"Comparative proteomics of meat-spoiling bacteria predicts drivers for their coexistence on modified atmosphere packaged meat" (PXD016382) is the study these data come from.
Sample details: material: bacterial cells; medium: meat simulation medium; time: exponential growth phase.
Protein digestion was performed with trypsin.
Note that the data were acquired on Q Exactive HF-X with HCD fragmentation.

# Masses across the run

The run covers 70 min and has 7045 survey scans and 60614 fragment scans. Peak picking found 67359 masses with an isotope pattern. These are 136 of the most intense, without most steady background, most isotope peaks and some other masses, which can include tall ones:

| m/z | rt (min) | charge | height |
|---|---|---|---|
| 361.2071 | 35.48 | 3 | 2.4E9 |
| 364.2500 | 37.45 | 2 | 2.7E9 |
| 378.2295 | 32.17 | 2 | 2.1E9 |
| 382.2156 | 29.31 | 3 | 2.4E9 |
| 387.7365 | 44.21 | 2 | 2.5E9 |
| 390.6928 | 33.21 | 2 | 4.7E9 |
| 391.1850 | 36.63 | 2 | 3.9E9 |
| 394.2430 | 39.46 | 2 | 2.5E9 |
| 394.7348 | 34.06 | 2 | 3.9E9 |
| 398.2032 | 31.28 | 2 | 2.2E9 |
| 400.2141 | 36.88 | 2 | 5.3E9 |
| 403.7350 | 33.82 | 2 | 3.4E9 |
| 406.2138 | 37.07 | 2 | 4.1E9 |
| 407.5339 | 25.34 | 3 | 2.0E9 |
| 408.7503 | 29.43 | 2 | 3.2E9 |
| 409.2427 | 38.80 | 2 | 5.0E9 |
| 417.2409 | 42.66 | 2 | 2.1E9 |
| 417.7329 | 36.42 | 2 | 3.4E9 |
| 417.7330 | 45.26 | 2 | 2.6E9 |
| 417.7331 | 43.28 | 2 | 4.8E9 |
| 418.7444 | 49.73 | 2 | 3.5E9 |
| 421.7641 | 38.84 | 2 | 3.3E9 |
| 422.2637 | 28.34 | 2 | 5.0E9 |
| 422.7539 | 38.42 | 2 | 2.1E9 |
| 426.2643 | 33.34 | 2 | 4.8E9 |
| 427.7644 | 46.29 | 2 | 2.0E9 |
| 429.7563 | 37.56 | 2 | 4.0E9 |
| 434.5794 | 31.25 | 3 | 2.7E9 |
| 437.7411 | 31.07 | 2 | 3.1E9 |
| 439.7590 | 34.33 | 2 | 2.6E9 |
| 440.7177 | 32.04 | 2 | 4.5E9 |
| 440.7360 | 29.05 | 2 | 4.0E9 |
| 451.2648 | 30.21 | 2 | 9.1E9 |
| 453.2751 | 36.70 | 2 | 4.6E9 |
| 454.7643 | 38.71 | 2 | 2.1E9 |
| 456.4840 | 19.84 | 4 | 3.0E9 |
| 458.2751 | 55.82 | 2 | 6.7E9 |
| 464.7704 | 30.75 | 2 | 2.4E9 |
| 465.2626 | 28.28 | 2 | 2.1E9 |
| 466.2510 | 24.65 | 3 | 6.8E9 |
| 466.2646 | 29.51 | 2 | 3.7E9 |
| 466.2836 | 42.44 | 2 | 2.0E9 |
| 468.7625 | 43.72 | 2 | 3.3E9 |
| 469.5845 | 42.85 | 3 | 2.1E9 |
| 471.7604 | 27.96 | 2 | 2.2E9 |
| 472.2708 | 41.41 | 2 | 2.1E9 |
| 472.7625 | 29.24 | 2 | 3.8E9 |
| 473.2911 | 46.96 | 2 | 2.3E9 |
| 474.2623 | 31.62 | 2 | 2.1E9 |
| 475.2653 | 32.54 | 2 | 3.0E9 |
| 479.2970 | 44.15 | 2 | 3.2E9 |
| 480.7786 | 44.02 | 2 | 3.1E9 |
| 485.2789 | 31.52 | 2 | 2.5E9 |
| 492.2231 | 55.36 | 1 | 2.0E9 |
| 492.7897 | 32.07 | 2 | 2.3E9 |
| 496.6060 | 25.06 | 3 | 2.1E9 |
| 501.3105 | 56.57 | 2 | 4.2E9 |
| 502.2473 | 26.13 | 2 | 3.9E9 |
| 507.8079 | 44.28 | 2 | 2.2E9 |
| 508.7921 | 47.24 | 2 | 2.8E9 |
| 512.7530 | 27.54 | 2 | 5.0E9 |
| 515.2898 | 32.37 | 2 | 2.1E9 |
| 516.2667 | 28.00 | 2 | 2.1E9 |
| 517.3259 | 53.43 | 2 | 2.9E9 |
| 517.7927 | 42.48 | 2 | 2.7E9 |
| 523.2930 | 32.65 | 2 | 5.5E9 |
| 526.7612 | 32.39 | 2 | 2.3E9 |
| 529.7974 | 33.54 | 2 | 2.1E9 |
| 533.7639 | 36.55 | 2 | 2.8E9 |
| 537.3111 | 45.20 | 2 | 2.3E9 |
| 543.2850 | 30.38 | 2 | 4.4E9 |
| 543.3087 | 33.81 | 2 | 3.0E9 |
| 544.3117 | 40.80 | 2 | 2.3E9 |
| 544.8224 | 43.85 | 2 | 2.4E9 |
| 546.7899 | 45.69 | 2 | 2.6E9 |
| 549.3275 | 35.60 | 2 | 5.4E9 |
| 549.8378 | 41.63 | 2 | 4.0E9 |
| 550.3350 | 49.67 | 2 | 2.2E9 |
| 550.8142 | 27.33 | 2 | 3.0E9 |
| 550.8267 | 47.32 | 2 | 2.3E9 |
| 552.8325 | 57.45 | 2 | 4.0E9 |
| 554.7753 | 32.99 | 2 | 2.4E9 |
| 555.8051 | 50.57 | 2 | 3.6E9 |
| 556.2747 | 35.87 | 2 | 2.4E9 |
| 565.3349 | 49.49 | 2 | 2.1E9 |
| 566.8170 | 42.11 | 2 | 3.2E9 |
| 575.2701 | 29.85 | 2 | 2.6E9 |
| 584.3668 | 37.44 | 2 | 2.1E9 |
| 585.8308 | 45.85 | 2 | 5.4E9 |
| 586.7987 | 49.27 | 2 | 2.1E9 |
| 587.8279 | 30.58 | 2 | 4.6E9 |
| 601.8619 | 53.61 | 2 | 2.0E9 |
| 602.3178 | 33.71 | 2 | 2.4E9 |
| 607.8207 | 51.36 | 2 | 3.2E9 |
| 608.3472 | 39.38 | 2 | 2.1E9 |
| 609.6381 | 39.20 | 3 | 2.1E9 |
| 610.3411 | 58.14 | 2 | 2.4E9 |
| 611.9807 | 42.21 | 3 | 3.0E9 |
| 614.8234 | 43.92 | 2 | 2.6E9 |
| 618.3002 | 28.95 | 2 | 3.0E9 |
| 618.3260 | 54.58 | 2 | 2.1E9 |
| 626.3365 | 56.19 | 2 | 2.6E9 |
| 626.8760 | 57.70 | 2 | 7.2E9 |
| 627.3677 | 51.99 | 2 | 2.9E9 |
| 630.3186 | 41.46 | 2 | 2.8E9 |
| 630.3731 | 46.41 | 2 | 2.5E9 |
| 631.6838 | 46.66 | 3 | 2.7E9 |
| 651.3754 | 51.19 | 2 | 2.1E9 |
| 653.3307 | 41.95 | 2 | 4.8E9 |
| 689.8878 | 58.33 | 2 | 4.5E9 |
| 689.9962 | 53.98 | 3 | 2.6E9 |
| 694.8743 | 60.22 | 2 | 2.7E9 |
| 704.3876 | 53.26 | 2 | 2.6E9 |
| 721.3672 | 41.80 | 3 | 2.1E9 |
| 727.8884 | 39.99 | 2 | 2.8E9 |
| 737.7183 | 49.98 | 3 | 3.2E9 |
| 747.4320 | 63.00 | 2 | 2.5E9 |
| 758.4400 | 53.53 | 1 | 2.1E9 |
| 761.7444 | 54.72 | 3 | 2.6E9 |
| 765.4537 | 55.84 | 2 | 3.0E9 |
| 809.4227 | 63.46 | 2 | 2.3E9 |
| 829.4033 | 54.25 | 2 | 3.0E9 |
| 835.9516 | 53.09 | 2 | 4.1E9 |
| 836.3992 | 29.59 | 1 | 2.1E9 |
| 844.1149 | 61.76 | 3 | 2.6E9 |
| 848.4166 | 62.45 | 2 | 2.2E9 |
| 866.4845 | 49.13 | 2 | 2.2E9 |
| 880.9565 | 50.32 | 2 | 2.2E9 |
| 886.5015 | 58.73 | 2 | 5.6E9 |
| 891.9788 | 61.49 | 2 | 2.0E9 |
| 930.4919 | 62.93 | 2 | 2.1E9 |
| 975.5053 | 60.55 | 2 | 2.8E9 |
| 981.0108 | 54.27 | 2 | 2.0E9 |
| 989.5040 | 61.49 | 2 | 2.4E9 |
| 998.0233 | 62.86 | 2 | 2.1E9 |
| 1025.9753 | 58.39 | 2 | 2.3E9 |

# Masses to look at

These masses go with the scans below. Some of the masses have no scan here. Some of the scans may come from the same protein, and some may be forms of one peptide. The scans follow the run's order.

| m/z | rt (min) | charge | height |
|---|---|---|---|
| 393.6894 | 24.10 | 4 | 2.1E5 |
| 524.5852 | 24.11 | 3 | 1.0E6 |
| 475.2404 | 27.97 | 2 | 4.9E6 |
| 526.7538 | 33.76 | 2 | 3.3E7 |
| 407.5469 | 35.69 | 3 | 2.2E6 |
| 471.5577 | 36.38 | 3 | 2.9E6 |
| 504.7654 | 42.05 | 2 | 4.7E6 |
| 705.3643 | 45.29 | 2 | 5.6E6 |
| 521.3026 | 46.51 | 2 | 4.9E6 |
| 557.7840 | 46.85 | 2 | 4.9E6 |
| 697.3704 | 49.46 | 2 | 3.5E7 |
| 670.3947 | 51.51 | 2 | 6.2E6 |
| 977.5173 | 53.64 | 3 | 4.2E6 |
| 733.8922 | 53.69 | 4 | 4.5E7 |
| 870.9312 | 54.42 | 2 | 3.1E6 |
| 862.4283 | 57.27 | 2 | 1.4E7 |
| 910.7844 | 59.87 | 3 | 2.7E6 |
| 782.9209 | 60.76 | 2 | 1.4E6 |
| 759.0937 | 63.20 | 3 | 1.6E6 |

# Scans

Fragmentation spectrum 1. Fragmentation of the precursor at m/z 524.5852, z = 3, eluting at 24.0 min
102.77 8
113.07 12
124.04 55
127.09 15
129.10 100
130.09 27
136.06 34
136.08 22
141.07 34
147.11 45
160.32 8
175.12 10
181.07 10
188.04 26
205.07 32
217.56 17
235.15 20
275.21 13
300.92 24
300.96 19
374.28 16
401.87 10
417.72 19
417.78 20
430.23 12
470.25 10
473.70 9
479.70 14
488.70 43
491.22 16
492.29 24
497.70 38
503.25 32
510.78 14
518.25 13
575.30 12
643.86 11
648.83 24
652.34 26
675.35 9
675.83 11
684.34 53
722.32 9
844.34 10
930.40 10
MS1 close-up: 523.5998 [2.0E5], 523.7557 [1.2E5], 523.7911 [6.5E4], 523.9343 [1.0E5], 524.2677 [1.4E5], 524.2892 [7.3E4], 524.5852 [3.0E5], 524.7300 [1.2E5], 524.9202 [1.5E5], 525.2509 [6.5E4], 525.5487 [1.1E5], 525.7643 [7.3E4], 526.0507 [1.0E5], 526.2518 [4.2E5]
Best candidate: GM[Oxidation]AM[Oxidation]EYRPDDVKK
Match confidence: secure
Source protein: DUF1456 family protein (C122C_0519, A0A9Q3XU40)
Assignments: 147.11 is y1, 275.21 is y2, 374.28 is y3, 510.78 is y8++, 575.30 is y9++, 648.83 is y10++, 684.34 is y11++, 205.07 is b2, 129.10 is y1-H2O, 130.09 is y1-NH3, 652.34 is y11-CH4SO++, 675.35 is y11-H2O++, 675.83 is y11-NH3++, 141.07 is b2-CH4SO, 503.25 is prec-CH4SO+++, 136.08 is imm Y

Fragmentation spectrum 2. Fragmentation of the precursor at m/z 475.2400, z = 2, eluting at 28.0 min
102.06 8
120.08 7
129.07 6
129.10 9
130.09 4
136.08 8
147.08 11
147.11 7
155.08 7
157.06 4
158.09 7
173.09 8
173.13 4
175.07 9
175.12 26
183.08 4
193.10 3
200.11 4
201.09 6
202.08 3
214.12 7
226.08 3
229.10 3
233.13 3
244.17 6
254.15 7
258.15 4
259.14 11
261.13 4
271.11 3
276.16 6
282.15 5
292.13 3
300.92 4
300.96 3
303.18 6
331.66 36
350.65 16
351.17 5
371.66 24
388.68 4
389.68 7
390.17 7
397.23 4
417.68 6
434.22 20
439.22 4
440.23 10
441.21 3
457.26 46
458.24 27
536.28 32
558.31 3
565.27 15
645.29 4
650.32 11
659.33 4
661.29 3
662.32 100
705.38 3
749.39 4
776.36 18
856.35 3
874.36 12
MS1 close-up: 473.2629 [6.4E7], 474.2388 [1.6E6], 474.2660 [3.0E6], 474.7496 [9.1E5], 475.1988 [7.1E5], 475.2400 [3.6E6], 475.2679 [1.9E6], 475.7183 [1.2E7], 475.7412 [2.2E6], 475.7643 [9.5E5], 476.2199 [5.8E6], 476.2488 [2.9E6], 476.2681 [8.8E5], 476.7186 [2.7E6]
Best candidate: EAVNPYEK
Match confidence: secure
Source protein: Probable potassium transport system protein Kup (kup, A0A9Q3SYJ9)
Assignments: 147.11 is y1, 276.16 is y2, 439.22 is y3, 536.28 is y4, 650.32 is y5, 749.39 is y6, 201.09 is b2, 129.10 is y1-H2O, 130.09 is y1-NH3, 258.15 is y2-H2O, 183.08 is b2-H2O, 282.15 is b3-H2O, 102.06 is a1, 173.09 is a2, 136.08 is imm Y

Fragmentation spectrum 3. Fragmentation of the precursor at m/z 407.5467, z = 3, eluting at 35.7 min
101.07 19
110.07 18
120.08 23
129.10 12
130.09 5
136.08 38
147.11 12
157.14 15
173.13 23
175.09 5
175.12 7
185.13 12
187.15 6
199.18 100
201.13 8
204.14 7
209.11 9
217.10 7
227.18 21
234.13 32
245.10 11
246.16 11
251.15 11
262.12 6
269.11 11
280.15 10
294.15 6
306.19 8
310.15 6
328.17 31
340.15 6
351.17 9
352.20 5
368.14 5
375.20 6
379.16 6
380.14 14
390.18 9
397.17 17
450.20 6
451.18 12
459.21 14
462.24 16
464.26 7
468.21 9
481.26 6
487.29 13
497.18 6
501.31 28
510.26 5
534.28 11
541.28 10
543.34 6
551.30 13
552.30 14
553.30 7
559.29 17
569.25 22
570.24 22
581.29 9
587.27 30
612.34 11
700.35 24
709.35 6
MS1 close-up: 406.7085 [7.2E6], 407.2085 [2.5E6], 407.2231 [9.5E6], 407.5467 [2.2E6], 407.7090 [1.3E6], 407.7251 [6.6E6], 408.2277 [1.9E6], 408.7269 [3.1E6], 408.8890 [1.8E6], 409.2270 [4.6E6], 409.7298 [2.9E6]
Best candidate: LHTFYPSEAR
Match confidence: secure
Source protein: Probable potassium transport system protein Kup (kup, A0A9Q3SYJ9)
Assignments: 175.12 is y1, 246.16 is y2, 375.20 is y3, 462.24 is y4, 559.29 is y5, 280.15 is y5++, 251.15 is b2, 352.20 is b3, 541.28 is y5-H2O, 481.26 is b4-H2O, 110.07 is imm H, 120.08 is imm F, 136.08 is imm Y

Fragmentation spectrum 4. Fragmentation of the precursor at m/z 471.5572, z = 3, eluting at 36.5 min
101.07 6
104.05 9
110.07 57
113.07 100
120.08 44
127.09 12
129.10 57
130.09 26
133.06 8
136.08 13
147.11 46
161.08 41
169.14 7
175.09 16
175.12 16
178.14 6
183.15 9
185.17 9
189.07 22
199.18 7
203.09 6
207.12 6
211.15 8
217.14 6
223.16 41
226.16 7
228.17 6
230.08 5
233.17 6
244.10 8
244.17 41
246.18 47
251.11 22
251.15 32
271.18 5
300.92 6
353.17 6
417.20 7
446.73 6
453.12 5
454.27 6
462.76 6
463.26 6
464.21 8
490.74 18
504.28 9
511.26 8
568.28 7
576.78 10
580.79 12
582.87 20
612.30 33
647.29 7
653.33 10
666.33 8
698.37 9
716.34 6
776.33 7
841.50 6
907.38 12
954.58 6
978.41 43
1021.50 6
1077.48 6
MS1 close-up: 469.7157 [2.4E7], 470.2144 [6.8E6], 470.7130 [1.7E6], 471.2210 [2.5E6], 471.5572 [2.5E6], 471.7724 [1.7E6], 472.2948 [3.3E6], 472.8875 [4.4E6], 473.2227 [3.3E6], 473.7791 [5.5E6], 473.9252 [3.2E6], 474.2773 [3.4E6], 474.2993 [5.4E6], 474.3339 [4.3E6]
Best candidate: GMAMEYRPDDVK picked at isotope +1
Match confidence: secure
Source protein: DUF1456 family protein (C122C_0519, A0A9Q3XU40)
Assignments: 147.11 is y1, 246.18 is y2, 446.73 is y7++, 1021.50 is y8, 511.26 is y8++, 576.78 is y9++, 612.30 is y10++, 189.07 is b2, 129.10 is y1-H2O, 130.09 is y1-NH3, 228.17 is y2-H2O, 161.08 is a2, 104.05 is imm M, 136.08 is imm Y

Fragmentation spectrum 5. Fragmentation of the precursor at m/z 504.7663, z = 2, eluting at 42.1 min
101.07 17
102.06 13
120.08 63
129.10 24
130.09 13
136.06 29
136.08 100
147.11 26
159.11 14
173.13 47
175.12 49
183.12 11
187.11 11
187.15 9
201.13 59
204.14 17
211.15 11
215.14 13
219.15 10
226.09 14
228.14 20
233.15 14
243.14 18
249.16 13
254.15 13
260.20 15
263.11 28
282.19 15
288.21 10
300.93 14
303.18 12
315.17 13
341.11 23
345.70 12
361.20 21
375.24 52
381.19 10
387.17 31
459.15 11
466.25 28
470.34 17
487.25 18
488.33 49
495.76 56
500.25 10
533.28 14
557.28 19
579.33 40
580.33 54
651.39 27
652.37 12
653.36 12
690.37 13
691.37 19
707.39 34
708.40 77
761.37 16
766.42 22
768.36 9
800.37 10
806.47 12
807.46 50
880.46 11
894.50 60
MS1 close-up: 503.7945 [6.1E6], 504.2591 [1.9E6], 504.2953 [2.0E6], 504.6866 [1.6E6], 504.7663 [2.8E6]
Best candidate: QNDYLSLR
Match confidence: secure
Source protein: Probable potassium transport system protein Kup (kup, A0A9Q3SYJ9)
Assignments: 175.12 is y1, 288.21 is y2, 375.24 is y3, 488.33 is y4, 651.39 is y5, 766.42 is y6, 880.46 is y7, 226.09 is b2-NH3, 341.11 is b3-NH3, 101.07 is a1, 495.76 is prec-H2O++, 136.08 is imm Y
Further peaks fit a co-eluting peptide: ISVQLYQR/2 at m/z 503.79, with 201.13 is b2, 303.18 is y2, 466.25 is y3, 579.33 is y4, 707.39 is y5, 806.47 is y6

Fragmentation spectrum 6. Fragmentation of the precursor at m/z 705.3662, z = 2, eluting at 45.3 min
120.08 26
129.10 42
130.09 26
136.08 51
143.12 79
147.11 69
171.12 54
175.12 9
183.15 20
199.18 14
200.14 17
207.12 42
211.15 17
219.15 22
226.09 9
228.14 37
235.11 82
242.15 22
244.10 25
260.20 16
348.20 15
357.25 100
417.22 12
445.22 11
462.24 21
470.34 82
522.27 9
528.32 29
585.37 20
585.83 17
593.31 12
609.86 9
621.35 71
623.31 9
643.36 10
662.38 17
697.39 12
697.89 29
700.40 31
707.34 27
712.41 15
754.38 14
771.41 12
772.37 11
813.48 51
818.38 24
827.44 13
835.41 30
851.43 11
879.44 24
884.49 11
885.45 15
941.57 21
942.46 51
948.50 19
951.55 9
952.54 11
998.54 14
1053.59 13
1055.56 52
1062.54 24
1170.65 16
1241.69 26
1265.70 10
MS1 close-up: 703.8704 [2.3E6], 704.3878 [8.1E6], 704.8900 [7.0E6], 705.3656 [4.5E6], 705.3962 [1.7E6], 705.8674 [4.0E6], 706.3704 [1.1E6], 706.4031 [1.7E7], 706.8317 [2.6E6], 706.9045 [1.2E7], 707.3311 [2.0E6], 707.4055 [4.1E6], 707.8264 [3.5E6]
Best candidate: YALNIQNADM[Oxidation]IK
Match confidence: secure
Source protein: DUF1456 family protein (C122C_0519, A0A9Q3XU40)
Assignments: 147.11 is y1, 260.20 is y2, 522.27 is y4, 593.31 is y5, 707.34 is y6, 835.41 is y7, 948.50 is y8, 1062.54 is y9, 235.11 is b2, 348.20 is b3, 462.24 is b4, 129.10 is y1-H2O, 130.09 is y1-NH3, 771.41 is y7-CH4SO, 818.38 is y7-NH3, 998.54 is y9-CH4SO, 207.12 is a2, 136.08 is imm Y

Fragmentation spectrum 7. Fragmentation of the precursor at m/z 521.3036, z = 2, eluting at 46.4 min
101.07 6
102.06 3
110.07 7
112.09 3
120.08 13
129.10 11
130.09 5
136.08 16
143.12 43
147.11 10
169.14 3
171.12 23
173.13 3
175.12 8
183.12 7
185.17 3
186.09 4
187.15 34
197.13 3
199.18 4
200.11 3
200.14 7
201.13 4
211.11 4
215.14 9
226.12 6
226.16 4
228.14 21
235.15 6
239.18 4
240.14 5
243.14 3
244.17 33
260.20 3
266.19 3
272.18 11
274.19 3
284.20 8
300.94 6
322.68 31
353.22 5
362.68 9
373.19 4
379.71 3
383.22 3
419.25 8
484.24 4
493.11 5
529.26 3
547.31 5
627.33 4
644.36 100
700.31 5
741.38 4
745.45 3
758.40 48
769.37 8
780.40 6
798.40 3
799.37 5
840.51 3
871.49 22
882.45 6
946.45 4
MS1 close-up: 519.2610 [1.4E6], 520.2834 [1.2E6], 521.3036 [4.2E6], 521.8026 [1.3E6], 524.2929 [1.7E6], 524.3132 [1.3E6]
Best candidate: GIINPQFPR
Match confidence: secure
Source protein: Probable potassium transport system protein Kup (kup, A0A9Q3SYJ9)
Assignments: 175.12 is y1, 272.18 is y2, 419.25 is y3, 547.31 is y4, 644.36 is y5, 322.68 is y5++, 758.40 is y6, 379.71 is y6++, 871.49 is y7, 171.12 is b2, 284.20 is b3, 627.33 is y5-NH3, 741.38 is y6-NH3, 266.19 is b3-H2O, 143.12 is a2, 200.14 is internal IN-CO, 226.12 is internal PQ, 228.14 is internal IN, 373.19 is internal PQF, 101.07 is imm Q, 112.09 is imm R-NH3, 120.08 is imm F

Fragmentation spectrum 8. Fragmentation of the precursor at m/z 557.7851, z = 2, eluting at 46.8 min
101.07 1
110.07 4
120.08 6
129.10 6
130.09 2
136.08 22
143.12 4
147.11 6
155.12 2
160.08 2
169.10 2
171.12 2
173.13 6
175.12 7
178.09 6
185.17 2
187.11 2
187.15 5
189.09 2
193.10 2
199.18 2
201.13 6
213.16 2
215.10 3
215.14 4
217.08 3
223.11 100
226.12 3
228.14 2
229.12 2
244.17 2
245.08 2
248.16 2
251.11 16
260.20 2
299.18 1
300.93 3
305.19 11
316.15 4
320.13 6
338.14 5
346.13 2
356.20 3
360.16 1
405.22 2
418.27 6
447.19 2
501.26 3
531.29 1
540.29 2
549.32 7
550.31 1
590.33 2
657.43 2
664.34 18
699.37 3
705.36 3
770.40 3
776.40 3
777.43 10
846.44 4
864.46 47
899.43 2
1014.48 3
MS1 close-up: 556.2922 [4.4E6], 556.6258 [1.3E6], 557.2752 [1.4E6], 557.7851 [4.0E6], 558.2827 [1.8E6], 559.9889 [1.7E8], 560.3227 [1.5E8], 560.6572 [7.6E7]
Best candidate: SYSIDMLGTK
Match confidence: secure
Source protein: Probable potassium transport system protein Kup (kup, A0A9Q3SYJ9)
Assignments: 147.11 is y1, 248.16 is y2, 305.19 is y3, 418.27 is y4, 549.32 is y5, 664.34 is y6, 777.43 is y7, 864.46 is y8, 251.11 is b2, 338.14 is b3, 129.10 is y1-H2O, 130.09 is y1-NH3, 846.44 is y8-H2O, 320.13 is b3-H2O, 223.11 is a2, 143.12 is internal LG-CO, 171.12 is internal LG, 173.13 is internal SI-CO, 201.13 is internal SI, 229.12 is internal ID, 316.15 is internal SID, 360.16 is internal IDM, 447.19 is internal SIDM, 136.08 is imm Y

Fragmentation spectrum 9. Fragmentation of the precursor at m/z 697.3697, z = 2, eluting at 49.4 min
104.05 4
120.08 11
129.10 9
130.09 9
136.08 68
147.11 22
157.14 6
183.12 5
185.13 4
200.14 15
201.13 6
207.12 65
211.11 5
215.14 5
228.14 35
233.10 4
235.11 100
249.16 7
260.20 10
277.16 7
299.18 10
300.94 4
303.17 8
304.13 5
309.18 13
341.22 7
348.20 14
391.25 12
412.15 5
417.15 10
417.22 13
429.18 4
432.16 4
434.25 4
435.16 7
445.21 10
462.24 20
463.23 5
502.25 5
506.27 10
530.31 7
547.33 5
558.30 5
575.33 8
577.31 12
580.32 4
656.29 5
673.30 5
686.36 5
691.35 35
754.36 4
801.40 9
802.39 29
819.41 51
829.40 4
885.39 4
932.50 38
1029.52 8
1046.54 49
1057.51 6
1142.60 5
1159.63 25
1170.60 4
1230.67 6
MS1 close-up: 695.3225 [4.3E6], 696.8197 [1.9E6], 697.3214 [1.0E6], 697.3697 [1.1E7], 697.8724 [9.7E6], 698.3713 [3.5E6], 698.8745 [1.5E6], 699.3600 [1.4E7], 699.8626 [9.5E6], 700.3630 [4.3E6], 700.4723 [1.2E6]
Relative to scan 6, the neutral mass is about 15.99 Da lighter. Recurring here: that scan's b2, b3, b4, y1 and y2. Shifted by that mass: scan 6's y4 to 506.27, y5 to 577.31, y6 to 691.35, y7 to 819.41, y8 to 932.50.
Best candidate: YALNIQNADMIK
Match confidence: secure
Source protein: DUF1456 family protein (C122C_0519, A0A9Q3XU40)
Assignments: 147.11 is y1, 260.20 is y2, 391.25 is y3, 506.27 is y4, 577.31 is y5, 691.35 is y6, 819.41 is y7, 932.50 is y8, 1046.54 is y9, 1159.63 is y10, 580.32 is y10++, 1230.67 is y11, 235.11 is b2, 348.20 is b3, 462.24 is b4, 575.33 is b5, 129.10 is y1-H2O, 130.09 is y1-NH3, 801.40 is y7-H2O, 802.39 is y7-NH3, 1029.52 is y9-NH3, 1142.60 is y10-NH3, 445.21 is b4-NH3, 558.30 is b5-NH3, 686.36 is b6-NH3, 207.12 is a2, 434.25 is a4, 547.33 is a5, 157.14 is internal AL-CO, 185.13 is internal AL, 200.14 is internal LN-CO, 228.14 is internal LN, 299.18 is internal ALN, 341.22 is internal LNI, 429.18 is internal QNAD, 432.16 is internal NADM, 104.05 is imm M, 136.08 is imm Y

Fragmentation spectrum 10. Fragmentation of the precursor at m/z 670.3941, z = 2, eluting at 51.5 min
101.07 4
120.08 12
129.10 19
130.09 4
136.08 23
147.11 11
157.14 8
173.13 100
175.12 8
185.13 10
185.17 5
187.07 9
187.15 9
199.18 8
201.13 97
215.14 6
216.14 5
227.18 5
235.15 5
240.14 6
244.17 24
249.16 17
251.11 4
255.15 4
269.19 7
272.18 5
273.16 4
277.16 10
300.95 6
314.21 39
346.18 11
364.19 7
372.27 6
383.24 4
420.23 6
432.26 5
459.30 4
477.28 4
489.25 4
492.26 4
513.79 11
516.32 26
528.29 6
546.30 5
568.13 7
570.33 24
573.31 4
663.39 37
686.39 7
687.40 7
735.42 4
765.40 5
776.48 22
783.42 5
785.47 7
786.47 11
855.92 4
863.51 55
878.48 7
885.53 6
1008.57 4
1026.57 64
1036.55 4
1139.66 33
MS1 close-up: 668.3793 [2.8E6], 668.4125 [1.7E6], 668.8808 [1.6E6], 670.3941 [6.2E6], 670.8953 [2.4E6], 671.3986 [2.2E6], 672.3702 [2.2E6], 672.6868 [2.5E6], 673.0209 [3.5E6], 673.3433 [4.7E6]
Best candidate: SIIYSLFGSKPK
Match confidence: secure
Source protein: Probable potassium transport system protein Kup (kup, A0A9Q3SYJ9)
Assignments: 147.11 is y1, 244.17 is y2, 372.27 is y3, 459.30 is y4, 516.32 is y5, 663.39 is y6, 776.48 is y7, 863.51 is y8, 432.26 is y8++, 1026.57 is y9, 513.79 is y9++, 1139.66 is y10, 570.33 is y10++, 201.13 is b2, 314.21 is b3, 477.28 is b4, 129.10 is y1-H2O, 130.09 is y1-NH3, 1008.57 is y9-H2O, 546.30 is b5-H2O, 173.13 is a2, 199.18 is internal II-CO, 216.14 is internal SK, 227.18 is internal II, 249.16 is internal IY-CO, 251.11 is internal YS, 255.15 is internal GSK-H2O, 273.16 is internal GSK, 277.16 is internal IY, 346.18 is internal IYS-H2O, 364.19 is internal IYS, 420.23 is internal FGSK, 120.08 is imm F, 136.08 is imm Y

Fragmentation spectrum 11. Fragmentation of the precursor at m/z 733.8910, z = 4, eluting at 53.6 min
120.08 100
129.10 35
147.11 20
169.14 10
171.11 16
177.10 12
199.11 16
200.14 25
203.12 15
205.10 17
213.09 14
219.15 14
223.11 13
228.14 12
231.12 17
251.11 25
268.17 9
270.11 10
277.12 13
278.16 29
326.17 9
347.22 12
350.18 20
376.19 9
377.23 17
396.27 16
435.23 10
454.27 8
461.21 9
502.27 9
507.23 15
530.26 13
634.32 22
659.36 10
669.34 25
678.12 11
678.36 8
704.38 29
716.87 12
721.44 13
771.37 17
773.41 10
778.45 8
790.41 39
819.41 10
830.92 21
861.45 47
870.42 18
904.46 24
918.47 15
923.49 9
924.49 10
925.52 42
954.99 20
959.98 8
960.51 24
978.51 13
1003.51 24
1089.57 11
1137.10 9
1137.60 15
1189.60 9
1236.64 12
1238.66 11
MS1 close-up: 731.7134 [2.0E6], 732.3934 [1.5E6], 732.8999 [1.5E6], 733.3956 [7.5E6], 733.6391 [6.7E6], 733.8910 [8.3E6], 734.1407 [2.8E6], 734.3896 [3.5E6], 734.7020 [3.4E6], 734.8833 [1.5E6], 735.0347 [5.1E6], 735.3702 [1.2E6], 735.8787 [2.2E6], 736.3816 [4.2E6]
Best candidate: FGPDLKPVAPTFDIDKEENINNVVMK picked at isotope +2
Match confidence: secure
Source protein: DUF1456 family protein (C122C_0519, A0A9Q3XU40)
Assignments: 147.11 is y1, 278.16 is y2, 377.23 is y3, 704.38 is y6, 1189.60 is y10, 659.36 is y11++, 716.87 is y12++, 773.41 is y13++, 830.92 is y14++, 904.46 is y15++, 954.99 is y16++, 1003.51 is y17++, 669.34 is y17+++, 1137.10 is y20++, 205.10 is b2, 530.26 is b5, 925.52 is b9, 129.10 is y1-H2O, 177.10 is a2, 502.27 is a5, 268.17 is internal PVA, 270.11 is internal GPD, 326.17 is internal PDL, 376.19 is internal FDI, 396.27 is internal KPVA, 454.27 is internal PDLK, 461.21 is internal PTFD, 120.08 is imm F, 1137.60 is y20++ isotope

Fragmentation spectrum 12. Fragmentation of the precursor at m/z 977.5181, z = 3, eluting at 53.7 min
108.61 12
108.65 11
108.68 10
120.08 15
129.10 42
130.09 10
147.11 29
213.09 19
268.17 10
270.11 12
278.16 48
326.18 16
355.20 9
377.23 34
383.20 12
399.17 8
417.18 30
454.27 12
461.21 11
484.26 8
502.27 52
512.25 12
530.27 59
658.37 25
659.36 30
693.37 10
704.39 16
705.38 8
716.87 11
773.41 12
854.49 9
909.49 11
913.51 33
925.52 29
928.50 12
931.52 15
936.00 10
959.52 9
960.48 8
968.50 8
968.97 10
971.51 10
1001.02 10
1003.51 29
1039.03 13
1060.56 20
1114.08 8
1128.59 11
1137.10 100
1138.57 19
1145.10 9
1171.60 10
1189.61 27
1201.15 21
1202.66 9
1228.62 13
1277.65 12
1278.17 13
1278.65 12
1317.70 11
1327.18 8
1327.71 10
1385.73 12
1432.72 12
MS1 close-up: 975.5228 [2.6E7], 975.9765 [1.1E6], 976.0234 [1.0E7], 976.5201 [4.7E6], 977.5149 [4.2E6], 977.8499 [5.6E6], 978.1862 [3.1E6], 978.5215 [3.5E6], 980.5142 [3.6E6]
Best candidate: FGPDLKPVAPTFDIDKEENINNVVMK
Match confidence: secure
Source protein: DUF1456 family protein (C122C_0519, A0A9Q3XU40)
Assignments: 147.11 is y1, 278.16 is y2, 377.23 is y3, 704.39 is y6, 931.52 is y8, 1060.56 is y9, 1189.61 is y10, 1317.70 is y11, 659.36 is y11++, 1432.72 is y12, 716.87 is y12++, 773.41 is y13++, 1003.51 is y17++, 1039.03 is y18++, 1137.10 is y20++, 1201.15 is y21++, 417.18 is b4, 530.27 is b5, 658.37 is b6, 854.49 is b8, 925.52 is b9, 1385.73 is b13, 693.37 is b13++, 936.00 is b17++, 1114.08 is b20++, 1277.65 is b23++, 1327.18 is b24++, 129.10 is y1-H2O, 130.09 is y1-NH3, 1171.60 is y10-H2O, 1128.59 is y20-NH3++, 399.17 is b4-H2O, 512.25 is b5-H2O, 454.27 is b9-H2O++, 502.27 is a5, 971.51 is prec-H2O+++, 213.09 is internal PD, 268.17 is internal PVA, 270.11 is internal GPD, 326.18 is internal PDL, 383.20 is internal GPDL, 461.21 is internal PTFD, 120.08 is imm F

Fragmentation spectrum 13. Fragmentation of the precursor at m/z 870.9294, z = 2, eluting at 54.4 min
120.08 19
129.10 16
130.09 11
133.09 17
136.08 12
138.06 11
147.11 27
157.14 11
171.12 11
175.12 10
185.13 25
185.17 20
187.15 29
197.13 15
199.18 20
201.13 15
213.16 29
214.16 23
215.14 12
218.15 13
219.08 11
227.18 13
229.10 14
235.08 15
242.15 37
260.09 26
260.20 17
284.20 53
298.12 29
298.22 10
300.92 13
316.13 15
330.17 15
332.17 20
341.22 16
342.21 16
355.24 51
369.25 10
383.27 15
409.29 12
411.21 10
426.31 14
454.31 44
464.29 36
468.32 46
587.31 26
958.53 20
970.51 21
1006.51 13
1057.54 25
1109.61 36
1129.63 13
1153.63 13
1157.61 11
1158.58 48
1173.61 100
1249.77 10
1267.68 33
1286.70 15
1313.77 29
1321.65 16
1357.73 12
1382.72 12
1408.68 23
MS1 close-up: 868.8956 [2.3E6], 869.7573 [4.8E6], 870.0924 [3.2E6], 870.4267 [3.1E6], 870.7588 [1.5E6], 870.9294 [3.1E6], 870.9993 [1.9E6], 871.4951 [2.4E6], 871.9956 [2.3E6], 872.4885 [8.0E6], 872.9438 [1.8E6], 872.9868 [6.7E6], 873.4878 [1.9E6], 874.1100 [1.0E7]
Best candidate: IAM[Oxidation]SYTSDDYIGFLK picked at isotope +1
Match confidence: secure
Source protein: DUF1456 family protein (C122C_0519, A0A9Q3XU40)
Assignments: 147.11 is y1, 260.20 is y2, 464.29 is y4, 970.51 is y8, 1057.54 is y9, 1158.58 is y10, 1321.65 is y11, 1408.68 is y12, 185.13 is b2, 332.17 is b3, 129.10 is y1-H2O, 130.09 is y1-NH3, 157.14 is a2, 120.08 is imm F, 136.08 is imm Y

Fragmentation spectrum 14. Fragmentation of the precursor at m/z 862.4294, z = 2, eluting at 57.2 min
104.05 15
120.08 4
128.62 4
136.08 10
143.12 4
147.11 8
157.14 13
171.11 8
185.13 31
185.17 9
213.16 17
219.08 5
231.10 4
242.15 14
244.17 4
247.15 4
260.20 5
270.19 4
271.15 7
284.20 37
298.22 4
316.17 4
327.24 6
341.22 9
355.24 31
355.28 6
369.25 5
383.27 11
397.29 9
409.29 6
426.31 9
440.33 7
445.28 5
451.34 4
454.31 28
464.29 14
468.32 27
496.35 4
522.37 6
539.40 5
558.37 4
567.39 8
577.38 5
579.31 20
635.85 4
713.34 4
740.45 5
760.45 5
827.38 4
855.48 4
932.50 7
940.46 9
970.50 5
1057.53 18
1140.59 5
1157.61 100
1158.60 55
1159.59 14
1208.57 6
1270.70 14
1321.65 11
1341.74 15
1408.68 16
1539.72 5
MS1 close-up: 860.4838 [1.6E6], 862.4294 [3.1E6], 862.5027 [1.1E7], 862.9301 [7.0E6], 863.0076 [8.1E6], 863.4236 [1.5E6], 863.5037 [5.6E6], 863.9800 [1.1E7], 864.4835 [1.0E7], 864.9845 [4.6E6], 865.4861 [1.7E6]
Best candidate: IAMSYTSDDYIGFLK
Match confidence: secure
Source protein: DUF1456 family protein (C122C_0519, A0A9Q3XU40)
Assignments: 147.11 is y1, 260.20 is y2, 464.29 is y4, 577.38 is y5, 740.45 is y6, 855.48 is y7, 970.50 is y8, 1057.53 is y9, 1321.65 is y11, 1408.68 is y12, 1539.72 is y13, 185.13 is b2, 316.17 is b3, 157.14 is a2, 104.05 is imm M, 120.08 is imm F, 136.08 is imm Y
Further peaks fit a co-eluting peptide: LVAVALPQGDMALNIAK/2 at m/z 862.50, with 213.16 is b2, 284.20 is b3, 383.27 is b4, 445.28 is y4, 454.31 is b5, 558.37 is y5, 567.39 is b6, 760.45 is y7, 932.50 is y9, 1157.61 is y11, 1270.70 is y12, 1341.74 is y13

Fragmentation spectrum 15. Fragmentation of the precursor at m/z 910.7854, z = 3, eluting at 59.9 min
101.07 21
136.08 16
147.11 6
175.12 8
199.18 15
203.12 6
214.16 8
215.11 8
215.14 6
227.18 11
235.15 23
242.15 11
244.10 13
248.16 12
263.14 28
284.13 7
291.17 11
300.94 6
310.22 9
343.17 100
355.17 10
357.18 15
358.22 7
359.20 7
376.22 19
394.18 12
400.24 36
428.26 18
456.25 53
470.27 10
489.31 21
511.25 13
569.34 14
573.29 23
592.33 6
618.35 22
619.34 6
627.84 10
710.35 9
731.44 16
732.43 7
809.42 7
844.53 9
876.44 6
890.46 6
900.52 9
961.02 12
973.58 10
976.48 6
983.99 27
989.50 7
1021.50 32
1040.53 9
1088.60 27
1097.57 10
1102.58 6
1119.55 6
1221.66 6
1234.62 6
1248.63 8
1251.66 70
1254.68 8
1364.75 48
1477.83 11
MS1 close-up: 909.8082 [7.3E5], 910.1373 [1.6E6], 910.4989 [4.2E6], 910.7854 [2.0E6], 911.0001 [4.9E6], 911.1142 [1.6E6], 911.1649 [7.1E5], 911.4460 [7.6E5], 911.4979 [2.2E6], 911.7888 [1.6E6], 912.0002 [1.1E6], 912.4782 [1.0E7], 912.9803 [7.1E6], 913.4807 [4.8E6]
Best candidate: YVMVNQNYEDLLNLPDVHPWDR
Match confidence: probable
Source protein: Probable potassium transport system protein Kup (kup, A0A9Q3SYJ9)
Assignments: 175.12 is y1, 573.29 is y4, 710.35 is y5, 809.42 is y6, 1021.50 is y8, 511.25 is y8++, 1248.63 is y10, 1119.55 is y18++, 263.14 is b2, 394.18 is b3, 235.15 is a2, 101.07 is imm Q, 136.08 is imm Y
Further peaks fit a co-eluting peptide: VDQIIYDELLEIQTK/2 at m/z 910.49, with 147.11 is y1, 215.11 is b2, 248.16 is y2, 343.17 is b3, 376.22 is y3, 456.25 is b4, 489.31 is y4, 569.34 is b5, 618.35 is y5, 731.44 is y6, 844.53 is y7, 976.48 is b8, 1088.60 is y9, 1251.66 is y10, 1364.75 is y11, 1477.83 is y12

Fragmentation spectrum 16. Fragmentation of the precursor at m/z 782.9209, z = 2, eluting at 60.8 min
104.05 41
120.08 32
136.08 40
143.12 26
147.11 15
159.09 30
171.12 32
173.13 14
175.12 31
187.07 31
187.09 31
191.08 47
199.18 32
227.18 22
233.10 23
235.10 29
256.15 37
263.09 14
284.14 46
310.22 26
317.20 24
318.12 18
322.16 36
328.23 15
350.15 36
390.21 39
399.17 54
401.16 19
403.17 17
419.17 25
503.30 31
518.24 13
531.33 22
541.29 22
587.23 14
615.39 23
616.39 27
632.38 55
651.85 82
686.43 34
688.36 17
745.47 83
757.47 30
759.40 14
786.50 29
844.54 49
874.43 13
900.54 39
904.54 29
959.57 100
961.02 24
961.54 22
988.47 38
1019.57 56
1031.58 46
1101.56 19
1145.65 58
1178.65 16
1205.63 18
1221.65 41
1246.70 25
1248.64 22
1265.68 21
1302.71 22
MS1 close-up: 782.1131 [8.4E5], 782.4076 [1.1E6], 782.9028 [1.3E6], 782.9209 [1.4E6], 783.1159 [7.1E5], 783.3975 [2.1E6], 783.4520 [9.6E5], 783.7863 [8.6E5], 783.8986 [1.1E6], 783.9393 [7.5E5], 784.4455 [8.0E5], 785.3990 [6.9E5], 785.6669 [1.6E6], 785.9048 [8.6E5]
Best candidate: GLESFMNGLIISQR
Match confidence: secure
Source protein: DUF1456 family protein (C122C_0519, A0A9Q3XU40)
Assignments: 175.12 is y1, 390.21 is y3, 503.30 is y4, 616.39 is y5, 786.50 is y7, 900.54 is y8, 1031.58 is y9, 1178.65 is y10, 1265.68 is y11, 171.12 is b2, 143.12 is a2, 104.05 is imm M, 120.08 is imm F
Further peaks fit a co-eluting peptide: MMPWDFAAGQVLAK/2 at m/z 782.90, with 147.11 is y1, 263.09 is b2, 615.39 is y6, 686.43 is y7, 757.47 is y8, 904.54 is y9, 1019.57 is y10

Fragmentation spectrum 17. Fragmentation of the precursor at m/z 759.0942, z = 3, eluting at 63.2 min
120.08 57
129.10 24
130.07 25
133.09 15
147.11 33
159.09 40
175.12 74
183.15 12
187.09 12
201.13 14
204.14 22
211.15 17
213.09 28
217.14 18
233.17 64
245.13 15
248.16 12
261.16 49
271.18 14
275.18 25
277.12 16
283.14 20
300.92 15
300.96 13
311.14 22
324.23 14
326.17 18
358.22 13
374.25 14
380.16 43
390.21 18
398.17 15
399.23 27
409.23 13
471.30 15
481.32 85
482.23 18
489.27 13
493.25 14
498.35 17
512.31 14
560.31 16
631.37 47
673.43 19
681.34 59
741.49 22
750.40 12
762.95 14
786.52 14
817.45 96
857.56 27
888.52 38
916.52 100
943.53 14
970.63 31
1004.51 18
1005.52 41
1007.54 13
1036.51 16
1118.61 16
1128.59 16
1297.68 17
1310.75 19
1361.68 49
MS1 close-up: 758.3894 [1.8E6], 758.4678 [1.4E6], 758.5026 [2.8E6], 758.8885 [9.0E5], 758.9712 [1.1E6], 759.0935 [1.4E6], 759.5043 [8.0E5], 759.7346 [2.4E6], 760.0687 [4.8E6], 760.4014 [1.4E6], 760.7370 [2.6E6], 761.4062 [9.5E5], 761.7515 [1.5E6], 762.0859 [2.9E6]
Best candidate: IFEFGGVTIDETQLHILLTK picked at isotope +1
Match confidence: favoured
Source protein: DUF1456 family protein (C122C_0519, A0A9Q3XU40), if the peptide is right
Assignments: 147.11 is y1, 248.16 is y2, 1310.75 is y11, 762.95 is y13++, 1007.54 is y18++, 261.16 is b2, 390.21 is b3, 750.40 is b7, 129.10 is y1-H2O, 233.17 is a2, 120.08 is imm F

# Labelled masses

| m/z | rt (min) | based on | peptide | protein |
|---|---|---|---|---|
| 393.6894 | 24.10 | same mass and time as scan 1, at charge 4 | GM[Oxidation]AM[Oxidation]EYRPDDVKK | DUF1456 family protein (A0A9Q3XU40) |
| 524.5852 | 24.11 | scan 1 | GM[Oxidation]AM[Oxidation]EYRPDDVKK | DUF1456 family protein (A0A9Q3XU40) |
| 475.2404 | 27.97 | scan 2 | EAVNPYEK | kup |
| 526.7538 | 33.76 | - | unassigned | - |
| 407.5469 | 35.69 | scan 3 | LHTFYPSEAR | kup |
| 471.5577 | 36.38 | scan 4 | GMAMEYRPDDVK picked at isotope +1 | DUF1456 family protein (A0A9Q3XU40) |
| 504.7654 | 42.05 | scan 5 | QNDYLSLR | kup |
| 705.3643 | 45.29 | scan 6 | YALNIQNADM[Oxidation]IK | DUF1456 family protein (A0A9Q3XU40) |
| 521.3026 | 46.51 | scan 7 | GIINPQFPR | kup |
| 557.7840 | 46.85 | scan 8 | SYSIDMLGTK | kup |
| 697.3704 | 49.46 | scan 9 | YALNIQNADMIK | DUF1456 family protein (A0A9Q3XU40) |
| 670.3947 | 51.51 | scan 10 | SIIYSLFGSKPK | kup |
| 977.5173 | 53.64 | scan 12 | FGPDLKPVAPTFDIDKEENINNVVMK | DUF1456 family protein (A0A9Q3XU40) |
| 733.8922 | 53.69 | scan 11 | FGPDLKPVAPTFDIDKEENINNVVMK picked at isotope +2 | DUF1456 family protein (A0A9Q3XU40) |
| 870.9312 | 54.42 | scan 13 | IAM[Oxidation]SYTSDDYIGFLK picked at isotope +1 | DUF1456 family protein (A0A9Q3XU40) |
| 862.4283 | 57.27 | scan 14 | IAMSYTSDDYIGFLK | DUF1456 family protein (A0A9Q3XU40) |
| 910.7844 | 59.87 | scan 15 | YVMVNQNYEDLLNLPDVHPWDR | kup |
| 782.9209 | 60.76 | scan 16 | GLESFMNGLIISQR | DUF1456 family protein (A0A9Q3XU40) |
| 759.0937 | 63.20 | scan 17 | IFEFGGVTIDETQLHILLTK picked at isotope +1 (uncertain) | DUF1456 family protein (A0A9Q3XU40), if the peptide is right |

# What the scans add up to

- Scans 1, 4, 6, 9, 11, 12, 13, 14 and 16: 6 peptides of DUF1456 family protein (C122C_0519, A0A9Q3XU40). These scans cover residues 12-23, 58-71, 75-100, 104-118 and 155-167 of its 171 residues. Scan 17 may belong here too.
- Scans 2, 3, 5, 7, 8, 10 and 15: 7 peptides of Probable potassium transport system protein Kup (kup, A0A9Q3SYJ9). These scans cover residues 333-342, 459-466, 503-514, 526-543, 575-583 and 597-618 of its 679 residues.